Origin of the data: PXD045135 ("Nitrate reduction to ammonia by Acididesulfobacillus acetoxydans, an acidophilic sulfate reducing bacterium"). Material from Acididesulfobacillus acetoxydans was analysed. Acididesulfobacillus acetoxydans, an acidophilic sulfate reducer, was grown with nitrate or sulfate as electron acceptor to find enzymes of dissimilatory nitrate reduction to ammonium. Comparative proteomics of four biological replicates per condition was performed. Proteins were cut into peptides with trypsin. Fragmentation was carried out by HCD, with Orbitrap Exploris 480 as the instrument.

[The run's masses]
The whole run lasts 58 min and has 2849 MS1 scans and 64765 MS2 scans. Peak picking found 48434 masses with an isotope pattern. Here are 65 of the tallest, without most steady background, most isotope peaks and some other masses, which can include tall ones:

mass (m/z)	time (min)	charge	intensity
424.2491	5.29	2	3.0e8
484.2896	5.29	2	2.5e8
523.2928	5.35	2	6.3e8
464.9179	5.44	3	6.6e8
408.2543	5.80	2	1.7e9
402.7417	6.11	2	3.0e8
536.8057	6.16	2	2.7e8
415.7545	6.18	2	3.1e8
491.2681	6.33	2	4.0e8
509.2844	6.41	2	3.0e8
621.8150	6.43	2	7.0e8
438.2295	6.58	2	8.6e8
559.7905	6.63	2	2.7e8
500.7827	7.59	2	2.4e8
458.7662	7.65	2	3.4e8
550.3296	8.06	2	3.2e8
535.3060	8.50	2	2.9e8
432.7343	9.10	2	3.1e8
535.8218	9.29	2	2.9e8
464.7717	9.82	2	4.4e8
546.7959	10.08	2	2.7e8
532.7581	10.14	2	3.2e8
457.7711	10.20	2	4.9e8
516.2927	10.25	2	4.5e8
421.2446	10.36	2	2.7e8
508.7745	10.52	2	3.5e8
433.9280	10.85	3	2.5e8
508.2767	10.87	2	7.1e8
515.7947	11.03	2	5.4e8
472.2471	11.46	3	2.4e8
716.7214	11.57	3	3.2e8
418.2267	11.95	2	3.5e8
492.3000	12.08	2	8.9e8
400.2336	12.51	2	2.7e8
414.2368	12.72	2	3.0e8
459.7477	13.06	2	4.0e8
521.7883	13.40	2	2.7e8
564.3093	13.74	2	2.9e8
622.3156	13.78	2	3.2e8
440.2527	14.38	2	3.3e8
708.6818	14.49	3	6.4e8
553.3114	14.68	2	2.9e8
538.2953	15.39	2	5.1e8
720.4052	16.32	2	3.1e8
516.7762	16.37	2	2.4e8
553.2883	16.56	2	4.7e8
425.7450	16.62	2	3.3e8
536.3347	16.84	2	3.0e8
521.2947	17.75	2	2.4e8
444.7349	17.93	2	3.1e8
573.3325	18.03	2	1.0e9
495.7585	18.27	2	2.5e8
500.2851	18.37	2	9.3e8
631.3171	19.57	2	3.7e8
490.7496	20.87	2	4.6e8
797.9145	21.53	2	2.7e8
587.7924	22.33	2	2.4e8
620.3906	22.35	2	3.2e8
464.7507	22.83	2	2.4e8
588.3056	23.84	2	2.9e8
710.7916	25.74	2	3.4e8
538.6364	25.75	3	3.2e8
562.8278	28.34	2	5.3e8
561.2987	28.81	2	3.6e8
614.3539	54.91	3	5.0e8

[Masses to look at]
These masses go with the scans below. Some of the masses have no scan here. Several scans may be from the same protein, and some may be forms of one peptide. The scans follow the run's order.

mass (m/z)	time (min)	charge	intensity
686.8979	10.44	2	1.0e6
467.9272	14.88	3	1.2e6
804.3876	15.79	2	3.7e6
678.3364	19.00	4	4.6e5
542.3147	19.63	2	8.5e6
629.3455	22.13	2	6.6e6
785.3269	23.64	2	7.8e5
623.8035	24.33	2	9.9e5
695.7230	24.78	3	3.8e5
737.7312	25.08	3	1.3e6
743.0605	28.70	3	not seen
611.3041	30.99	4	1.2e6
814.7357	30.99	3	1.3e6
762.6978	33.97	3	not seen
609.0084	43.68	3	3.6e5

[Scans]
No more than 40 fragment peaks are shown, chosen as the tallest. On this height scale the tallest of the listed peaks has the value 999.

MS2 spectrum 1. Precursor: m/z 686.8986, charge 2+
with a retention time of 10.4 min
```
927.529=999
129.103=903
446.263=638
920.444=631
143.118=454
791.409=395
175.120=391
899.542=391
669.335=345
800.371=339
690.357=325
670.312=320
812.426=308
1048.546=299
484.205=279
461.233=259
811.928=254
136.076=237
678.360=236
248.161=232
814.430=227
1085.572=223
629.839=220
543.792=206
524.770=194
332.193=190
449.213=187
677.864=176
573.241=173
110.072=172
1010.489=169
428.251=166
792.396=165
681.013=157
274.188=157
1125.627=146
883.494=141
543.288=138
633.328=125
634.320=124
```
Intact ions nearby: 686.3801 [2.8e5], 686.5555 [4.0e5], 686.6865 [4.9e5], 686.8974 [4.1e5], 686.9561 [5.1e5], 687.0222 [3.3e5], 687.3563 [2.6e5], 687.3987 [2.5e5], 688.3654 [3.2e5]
Best hit: IIDRNTTIPTTK
Confidence in the match: fairly high
Protein: Chaperone protein DnaK (dnaK, A0A8S0WDN3)
Peak annotations: 129.103 = y1-H2O, 248.161 = y2, 428.251 = y4-H2O, 446.263 = y4, 927.529 = b8, 1125.627 = b10

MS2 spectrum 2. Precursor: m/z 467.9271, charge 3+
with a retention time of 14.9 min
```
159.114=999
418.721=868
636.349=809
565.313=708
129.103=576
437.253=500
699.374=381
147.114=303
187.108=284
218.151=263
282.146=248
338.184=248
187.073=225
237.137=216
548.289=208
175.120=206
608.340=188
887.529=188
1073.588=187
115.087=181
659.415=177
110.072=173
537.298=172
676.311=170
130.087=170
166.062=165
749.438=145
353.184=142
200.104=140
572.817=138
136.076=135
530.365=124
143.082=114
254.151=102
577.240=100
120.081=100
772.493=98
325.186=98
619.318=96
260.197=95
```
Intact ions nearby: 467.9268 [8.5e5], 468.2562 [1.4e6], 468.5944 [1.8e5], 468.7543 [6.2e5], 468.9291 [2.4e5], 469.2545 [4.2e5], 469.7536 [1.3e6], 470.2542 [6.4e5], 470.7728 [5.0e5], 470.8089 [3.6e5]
Best hit: SVAAGEDLEAIKAK
Confidence in the match: high
Protein: Chaperone protein DnaK (dnaK, A0A8S0WDN3)
Peak annotations: 129.103 = y1-H2O, 130.087 = y1-NH3, 147.114 = y1, 159.114 = a2, 187.108 = b2, 200.104 = internal AAG, 218.151 = y2, 530.365 = y5, 537.298 = y10^2+, 572.817 = y11^2+, 608.340 = y12^2+, 659.415 = y6, 772.493 = y7, 887.529 = y8, 1073.588 = y10

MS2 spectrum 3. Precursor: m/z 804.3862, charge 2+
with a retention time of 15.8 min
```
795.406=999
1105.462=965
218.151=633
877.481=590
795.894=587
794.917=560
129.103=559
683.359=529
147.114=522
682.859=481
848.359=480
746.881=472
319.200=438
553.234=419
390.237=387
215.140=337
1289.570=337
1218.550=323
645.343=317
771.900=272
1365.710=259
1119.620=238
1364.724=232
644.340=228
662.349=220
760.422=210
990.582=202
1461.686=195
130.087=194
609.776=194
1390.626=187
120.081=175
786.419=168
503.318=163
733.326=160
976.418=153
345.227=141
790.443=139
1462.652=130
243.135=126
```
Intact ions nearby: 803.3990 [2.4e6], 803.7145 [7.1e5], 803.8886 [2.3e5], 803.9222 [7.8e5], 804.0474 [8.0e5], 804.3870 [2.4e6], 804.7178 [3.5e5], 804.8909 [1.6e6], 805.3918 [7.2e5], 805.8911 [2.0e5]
Best hit: DREQGFDQEIATAK
Confidence in the match: fairly high
Protein: D-ribose-binding protein (DEACI_0201, A0A8S0X6Z2)
Peak annotations: 120.081 = immonium F, 129.103 = y1-H2O, 130.087 = y1-NH3, 147.114 = y1, 215.140 = internal EI-CO, 218.151 = y2, 243.135 = internal EI, 319.200 = y3, 390.237 = y4, 503.318 = y5, 553.234 = b9^2+, 609.776 = b10^2+, 733.326 = b6, 746.881 = y13^2+, 760.422 = y7, 848.359 = b7, 976.418 = b8, 1105.462 = b9, 1218.550 = b10, 1390.626 = b12

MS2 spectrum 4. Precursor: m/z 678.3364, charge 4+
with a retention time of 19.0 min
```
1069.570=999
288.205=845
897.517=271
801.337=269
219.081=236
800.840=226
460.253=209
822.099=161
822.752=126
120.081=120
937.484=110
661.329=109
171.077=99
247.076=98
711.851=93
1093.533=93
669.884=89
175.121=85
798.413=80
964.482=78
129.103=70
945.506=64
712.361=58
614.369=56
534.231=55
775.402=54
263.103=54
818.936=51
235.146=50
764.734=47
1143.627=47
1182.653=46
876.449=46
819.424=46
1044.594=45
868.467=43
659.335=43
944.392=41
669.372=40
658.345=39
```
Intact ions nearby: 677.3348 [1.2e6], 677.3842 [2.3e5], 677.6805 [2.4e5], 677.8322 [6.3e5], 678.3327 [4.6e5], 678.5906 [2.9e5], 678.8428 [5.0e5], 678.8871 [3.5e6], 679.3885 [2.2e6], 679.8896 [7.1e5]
Best hit: DMATGNEQKVTITSSTGLSKDEIER
Confidence in the match: fairly high
Protein: Chaperone protein DnaK (dnaK, A0A8S0WDN3)
Peak annotations: 175.121 = y1, 219.081 = a2, 247.076 = b2, 661.329 = y12^2+, 711.851 = y13^2+, 764.734 = y21^3+, 798.413 = y22^3+, 818.936 = y15^2+, 822.099 = y23^3+, 868.467 = y16^2+, 876.449 = y7
Further peaks fit a co-eluting peptide: GRVVGLVTDGDLR/2 at m/z 678.89, with 288.205 = y2, 460.253 = y4, 775.402 = y7, 897.517 = b9, 945.506 = y9, 1069.570 = b11, 1182.653 = b12

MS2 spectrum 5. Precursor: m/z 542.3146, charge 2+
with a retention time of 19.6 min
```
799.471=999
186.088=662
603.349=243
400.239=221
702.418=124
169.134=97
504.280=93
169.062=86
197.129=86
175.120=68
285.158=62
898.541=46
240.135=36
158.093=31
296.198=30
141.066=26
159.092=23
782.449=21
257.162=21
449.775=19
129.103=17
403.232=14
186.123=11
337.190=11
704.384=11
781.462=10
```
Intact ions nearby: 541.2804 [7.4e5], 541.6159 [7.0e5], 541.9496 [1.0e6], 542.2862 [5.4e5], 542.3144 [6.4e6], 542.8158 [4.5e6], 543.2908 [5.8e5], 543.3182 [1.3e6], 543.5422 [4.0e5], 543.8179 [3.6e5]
Best hit: ANVPVVTLDR
Confidence in the match: high
Protein: D-ribose-binding protein (DEACI_0201, A0A8S0X6Z2)
Peak annotations: 158.093 = a2, 169.062 = b2-NH3, 169.134 = internal VP-CO, 175.120 = y1, 186.088 = b2, 197.129 = internal VP, 257.162 = a3, 285.158 = b3, 296.198 = internal VPV, 400.239 = y7^2+, 403.232 = y3, 449.775 = y8^2+, 504.280 = y4, 603.349 = y5, 702.418 = y6, 781.462 = y7-H2O, 782.449 = y7-NH3, 799.471 = y7, 898.541 = y8

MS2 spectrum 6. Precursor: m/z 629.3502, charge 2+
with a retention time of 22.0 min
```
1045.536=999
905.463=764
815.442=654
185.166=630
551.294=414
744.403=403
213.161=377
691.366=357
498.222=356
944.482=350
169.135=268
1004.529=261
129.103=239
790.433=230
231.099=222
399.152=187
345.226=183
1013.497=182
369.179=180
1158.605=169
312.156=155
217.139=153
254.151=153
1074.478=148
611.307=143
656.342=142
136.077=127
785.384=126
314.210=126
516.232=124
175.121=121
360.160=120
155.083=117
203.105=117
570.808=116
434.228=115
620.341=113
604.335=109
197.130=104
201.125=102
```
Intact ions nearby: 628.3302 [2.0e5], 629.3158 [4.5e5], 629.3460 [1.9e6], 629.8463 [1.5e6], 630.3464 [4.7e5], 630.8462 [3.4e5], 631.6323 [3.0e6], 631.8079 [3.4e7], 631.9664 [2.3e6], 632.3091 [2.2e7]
Best hit: VLTEANGLDGLR
Confidence in the match: high
Protein: Stage 0 sporulation protein A homolog (DEACI_0138, A0A8S0WDS8)
Peak annotations: 175.121 = y1, 185.166 = a2, 203.105 = internal TE-CO, 213.161 = b2, 231.099 = internal TE, 314.210 = b3, 345.226 = y3, 570.808 = y11-H2O^2+, 611.307 = b6-NH3, 620.341 = parent-H2O^2+, 744.403 = y7, 815.442 = y8, 944.482 = y9, 1045.536 = y10, 1158.605 = y11

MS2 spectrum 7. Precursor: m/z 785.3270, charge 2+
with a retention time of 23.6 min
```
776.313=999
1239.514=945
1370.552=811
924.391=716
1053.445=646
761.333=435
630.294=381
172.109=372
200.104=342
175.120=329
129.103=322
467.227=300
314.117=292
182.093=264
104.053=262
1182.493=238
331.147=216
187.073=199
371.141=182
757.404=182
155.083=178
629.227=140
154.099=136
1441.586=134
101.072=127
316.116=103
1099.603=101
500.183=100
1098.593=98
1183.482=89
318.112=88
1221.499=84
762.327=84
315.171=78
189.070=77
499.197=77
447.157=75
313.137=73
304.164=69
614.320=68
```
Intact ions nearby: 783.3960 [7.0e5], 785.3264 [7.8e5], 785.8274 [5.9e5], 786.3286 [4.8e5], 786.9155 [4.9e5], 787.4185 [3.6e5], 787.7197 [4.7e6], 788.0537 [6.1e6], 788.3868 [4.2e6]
Best hit: QAMGEEYMYYER
Confidence in the match: high
Protein: Stage 0 sporulation protein A homolog (DEACI_0138, A0A8S0WDS8)
Peak annotations: 101.072 = a1, 104.053 = immonium M, 172.109 = a2, 175.120 = y1, 182.093 = b2-H2O, 187.073 = internal GE, 189.070 = internal MG, 200.104 = b2, 304.164 = y2, 313.137 = b3-H2O, 314.117 = b3-NH3, 316.116 = internal GEE, 331.147 = b3, 371.141 = b4-NH3, 447.157 = internal MGEE, 467.227 = y3, 499.197 = b5-H2O, 500.183 = b5-NH3, 629.227 = b6-NH3, 630.294 = y4, 761.333 = y5, 776.313 = parent-H2O^2+, 924.391 = y6, 1053.445 = y7, 1182.493 = y8, 1221.499 = y9-H2O, 1239.514 = y9, 1370.552 = y10, 1441.586 = y11

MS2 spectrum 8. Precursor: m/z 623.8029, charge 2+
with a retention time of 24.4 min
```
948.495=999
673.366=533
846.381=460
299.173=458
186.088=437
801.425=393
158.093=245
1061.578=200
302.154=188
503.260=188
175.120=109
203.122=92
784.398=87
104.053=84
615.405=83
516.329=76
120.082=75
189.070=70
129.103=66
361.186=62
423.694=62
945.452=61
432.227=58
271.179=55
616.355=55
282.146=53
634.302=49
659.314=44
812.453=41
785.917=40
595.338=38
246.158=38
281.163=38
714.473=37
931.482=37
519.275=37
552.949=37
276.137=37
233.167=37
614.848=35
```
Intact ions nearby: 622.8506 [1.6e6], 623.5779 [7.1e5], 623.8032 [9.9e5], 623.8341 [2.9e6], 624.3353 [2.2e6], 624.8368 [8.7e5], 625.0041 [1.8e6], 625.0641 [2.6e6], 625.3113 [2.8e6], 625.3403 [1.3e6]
Best hit: MGIVPDDVNMR
Confidence in the match: high
Protein: ABC-1 domain protein (DEACI_0845, A0A8S0VVX7)
Peak annotations: 104.053 = immonium M, 158.093 = y1-NH3, 175.120 = y1, 189.070 = b2, 302.154 = b3, 423.694 = y7^2+, 519.275 = y4, 634.302 = y5, 846.381 = y7, 945.452 = y8
Further peaks fit a co-eluting peptide: NAIFQGIAAGER/2 at m/z 623.83, with 186.088 = b2, 299.173 = b3, 361.186 = y3, 503.260 = y5, 673.366 = y7, 801.425 = y8, 948.495 = y9, 1061.578 = y10

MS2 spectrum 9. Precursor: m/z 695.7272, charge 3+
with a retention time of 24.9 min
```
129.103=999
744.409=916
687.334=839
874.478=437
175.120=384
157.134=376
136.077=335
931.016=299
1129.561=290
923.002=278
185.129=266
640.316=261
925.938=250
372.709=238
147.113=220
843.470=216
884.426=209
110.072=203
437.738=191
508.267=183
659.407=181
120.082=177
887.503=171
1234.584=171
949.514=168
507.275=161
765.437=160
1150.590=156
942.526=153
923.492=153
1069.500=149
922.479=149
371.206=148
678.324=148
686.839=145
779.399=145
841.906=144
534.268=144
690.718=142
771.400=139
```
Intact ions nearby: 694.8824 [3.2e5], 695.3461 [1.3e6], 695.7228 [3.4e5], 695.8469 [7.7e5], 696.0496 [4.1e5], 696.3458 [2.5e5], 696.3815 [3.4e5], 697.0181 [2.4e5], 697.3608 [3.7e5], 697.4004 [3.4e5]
Best hit: ALEELKSVAAGEDLEAIKAK
Confidence in the match: fairly high
Protein: Chaperone protein DnaK (dnaK, A0A8S0WDN3)
Peak annotations: 129.103 = y1-H2O, 147.113 = y1, 157.134 = a2, 185.129 = b2, 659.407 = y6, 765.437 = y15^2+, 887.503 = y8

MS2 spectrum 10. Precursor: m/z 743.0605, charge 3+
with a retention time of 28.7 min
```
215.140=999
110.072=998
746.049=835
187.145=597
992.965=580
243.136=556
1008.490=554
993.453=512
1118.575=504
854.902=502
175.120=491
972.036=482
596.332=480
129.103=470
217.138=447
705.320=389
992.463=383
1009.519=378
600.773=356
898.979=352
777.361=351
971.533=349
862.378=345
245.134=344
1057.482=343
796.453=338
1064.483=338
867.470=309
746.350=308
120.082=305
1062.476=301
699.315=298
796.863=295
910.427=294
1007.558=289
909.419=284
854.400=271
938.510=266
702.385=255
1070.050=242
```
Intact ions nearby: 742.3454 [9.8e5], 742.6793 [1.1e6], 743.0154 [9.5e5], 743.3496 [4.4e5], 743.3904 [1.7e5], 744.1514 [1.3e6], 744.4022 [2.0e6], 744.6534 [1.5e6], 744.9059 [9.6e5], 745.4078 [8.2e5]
Best hit: VFREFDDVPLAAASIGQVHR
Confidence in the match: fairly high
Protein: ABC-1 domain protein (DEACI_0845, A0A8S0VVX7)
Peak annotations: 110.072 = immonium H, 120.082 = immonium F, 175.120 = y1, 596.332 = y5, 777.361 = b6-NH3, 796.453 = y7, 909.419 = b7, 910.427 = b7 iso1, 1008.490 = b8

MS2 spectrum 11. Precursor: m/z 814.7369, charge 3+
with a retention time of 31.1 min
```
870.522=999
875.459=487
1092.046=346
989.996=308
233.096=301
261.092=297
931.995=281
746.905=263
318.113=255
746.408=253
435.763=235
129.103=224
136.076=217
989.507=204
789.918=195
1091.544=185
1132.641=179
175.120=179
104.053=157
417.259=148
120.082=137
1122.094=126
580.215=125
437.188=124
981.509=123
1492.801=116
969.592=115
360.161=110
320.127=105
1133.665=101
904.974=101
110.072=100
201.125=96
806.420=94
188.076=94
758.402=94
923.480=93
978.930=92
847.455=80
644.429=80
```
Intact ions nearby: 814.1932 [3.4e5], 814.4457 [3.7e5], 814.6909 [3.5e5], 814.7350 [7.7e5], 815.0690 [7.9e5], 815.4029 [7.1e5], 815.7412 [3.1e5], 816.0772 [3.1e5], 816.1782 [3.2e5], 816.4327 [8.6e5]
Best hit: MEGFDLGNSPFDYVPEKVGGKR
Confidence in the match: high
Protein: Probable 2-phosphosulfolactate phosphatase (comB, A0A8S0Y060)
Peak annotations: 104.053 = immonium M, 120.082 = immonium F, 136.076 = immonium Y, 175.120 = y1, 233.096 = a2, 261.092 = b2, 318.113 = b3, 320.127 = internal GFD, 417.259 = y4, 435.763 = y8^2+, 580.215 = b5, 644.429 = y6, 746.408 = y13^2+, 746.905 = y13^2+ iso1, 789.918 = y14^2+, 870.522 = y8, 875.459 = y16^2+, 923.480 = y17-NH3^2+, 931.995 = y17^2+, 969.592 = y9, 989.507 = y18^2+, 1091.544 = y20^2+, 1092.046 = y20^2+ iso1, 1132.641 = y10

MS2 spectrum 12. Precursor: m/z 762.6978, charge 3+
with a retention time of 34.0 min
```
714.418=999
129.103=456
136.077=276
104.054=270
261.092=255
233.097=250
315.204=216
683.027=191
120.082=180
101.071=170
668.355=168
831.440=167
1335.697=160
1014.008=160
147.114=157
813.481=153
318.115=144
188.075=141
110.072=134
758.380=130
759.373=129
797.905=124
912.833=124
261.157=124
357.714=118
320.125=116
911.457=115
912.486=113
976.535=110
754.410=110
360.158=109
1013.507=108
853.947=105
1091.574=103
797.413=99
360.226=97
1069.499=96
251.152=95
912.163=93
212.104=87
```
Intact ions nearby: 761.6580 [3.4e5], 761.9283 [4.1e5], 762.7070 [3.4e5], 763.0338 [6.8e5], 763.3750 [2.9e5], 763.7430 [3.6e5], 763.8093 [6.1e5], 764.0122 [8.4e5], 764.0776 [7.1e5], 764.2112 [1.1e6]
Compared with scan 11, the neutral mass is about 156.12 Da lighter. The peaks in common include scan 11's b2 and b3. Moved by the same mass, divided by the ion's charge: that scan's y8 to 714.418 (y7 here), y8^2+ to 357.714 (y7^2+ here), y9 to 813.481 (y8 here), y13^2+ to 668.355 (y12^2+ here), y16^2+ to 797.413 (y15^2+ here).
Best hit: MEGFDLGNSPFDYVPEKVGGK
Confidence in the match: high
Protein: Probable 2-phosphosulfolactate phosphatase (comB, A0A8S0Y060)
Peak annotations: 104.054 = immonium M, 120.082 = immonium F, 129.103 = y1-H2O, 136.077 = immonium Y, 147.114 = y1, 233.097 = a2, 261.092 = b2, 261.157 = y3, 318.115 = b3, 320.125 = internal GFD, 357.714 = y7^2+, 360.158 = internal PFD, 360.226 = y4, 668.355 = y12^2+, 714.418 = y7, 797.413 = y15^2+, 813.481 = y8, 853.947 = y16^2+, 911.457 = y17^2+, 1013.507 = y19^2+, 1014.008 = y19^2+ iso1, 1069.499 = y20-NH3^2+, 1091.574 = y10, 1335.697 = y12

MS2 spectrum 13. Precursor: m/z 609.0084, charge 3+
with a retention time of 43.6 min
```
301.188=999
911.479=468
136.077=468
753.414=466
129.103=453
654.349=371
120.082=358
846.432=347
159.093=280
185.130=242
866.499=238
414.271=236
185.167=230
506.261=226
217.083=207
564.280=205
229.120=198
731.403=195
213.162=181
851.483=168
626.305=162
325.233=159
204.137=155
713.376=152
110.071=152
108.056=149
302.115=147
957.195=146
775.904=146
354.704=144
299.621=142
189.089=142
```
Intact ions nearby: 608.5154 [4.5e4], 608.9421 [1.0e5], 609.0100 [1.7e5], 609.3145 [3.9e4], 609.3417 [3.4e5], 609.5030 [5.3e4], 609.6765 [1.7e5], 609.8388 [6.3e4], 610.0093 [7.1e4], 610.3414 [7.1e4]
Best hit: AEKPDLVLLDWMLPGK
Confidence in the match: high
Protein: Stage 0 sporulation protein A homolog (DEACI_0138, A0A8S0WDS8)
Peak annotations: 129.103 = y1-H2O, 159.093 = immonium W, 204.137 = y2, 301.188 = y3, 414.271 = y4, 654.349 = b6, 731.403 = y6, 753.414 = b7, 846.432 = y7, 866.499 = b8

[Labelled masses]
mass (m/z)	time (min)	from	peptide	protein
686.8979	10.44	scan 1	IIDRNTTIPTTK	dnaK
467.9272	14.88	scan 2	SVAAGEDLEAIKAK	dnaK
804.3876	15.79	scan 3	DREQGFDQEIATAK	D-ribose-binding protein (A0A8S0X6Z2)
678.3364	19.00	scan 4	DMATGNEQKVTITSSTGLSKDEIER	dnaK
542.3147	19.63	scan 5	ANVPVVTLDR	D-ribose-binding protein (A0A8S0X6Z2)
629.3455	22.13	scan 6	VLTEANGLDGLR	Stage 0 sporulation protein A homolog (A0A8S0WDS8)
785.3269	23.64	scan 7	QAMGEEYMYYER	Stage 0 sporulation protein A homolog (A0A8S0WDS8)
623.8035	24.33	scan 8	MGIVPDDVNMR	ABC-1 domain protein (A0A8S0VVX7)
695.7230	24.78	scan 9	ALEELKSVAAGEDLEAIKAK	dnaK
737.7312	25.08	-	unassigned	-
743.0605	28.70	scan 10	VFREFDDVPLAAASIGQVHR	ABC-1 domain protein (A0A8S0VVX7)
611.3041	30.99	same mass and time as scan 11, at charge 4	MEGFDLGNSPFDYVPEKVGGKR	comB
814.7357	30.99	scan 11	MEGFDLGNSPFDYVPEKVGGKR	comB
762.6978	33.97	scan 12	MEGFDLGNSPFDYVPEKVGGK	comB
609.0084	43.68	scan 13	AEKPDLVLLDWMLPGK	Stage 0 sporulation protein A homolog (A0A8S0WDS8)

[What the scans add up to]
- Scans 1, 2, 4 and 9: 4 peptides of Chaperone protein DnaK (dnaK, A0A8S0WDN3). These scans cover residues 382-393, 461-485 and 539-558 of its 615 residues.
- Scans 3 and 5: 2 peptides of D-ribose-binding protein (DEACI_0201, A0A8S0X6Z2). These scans cover residues 120-129 and 179-192 of its 317 residues.
- Scans 6, 7 and 13: 3 peptides of Stage 0 sporulation protein A homolog (DEACI_0138, A0A8S0WDS8). These scans cover residues 29-40, 44-59 and 181-192 of its 229 residues.
- Scans 8 and 10: 2 peptides of ABC-1 domain protein (DEACI_0845, A0A8S0VVX7). These scans cover residues 119-138 and 340-350 of its 555 residues.
- Scans 11 and 12: 2 peptides of Probable 2-phosphosulfolactate phosphatase (comB, A0A8S0Y060). These scans cover residues 103-124 of its 271 residues.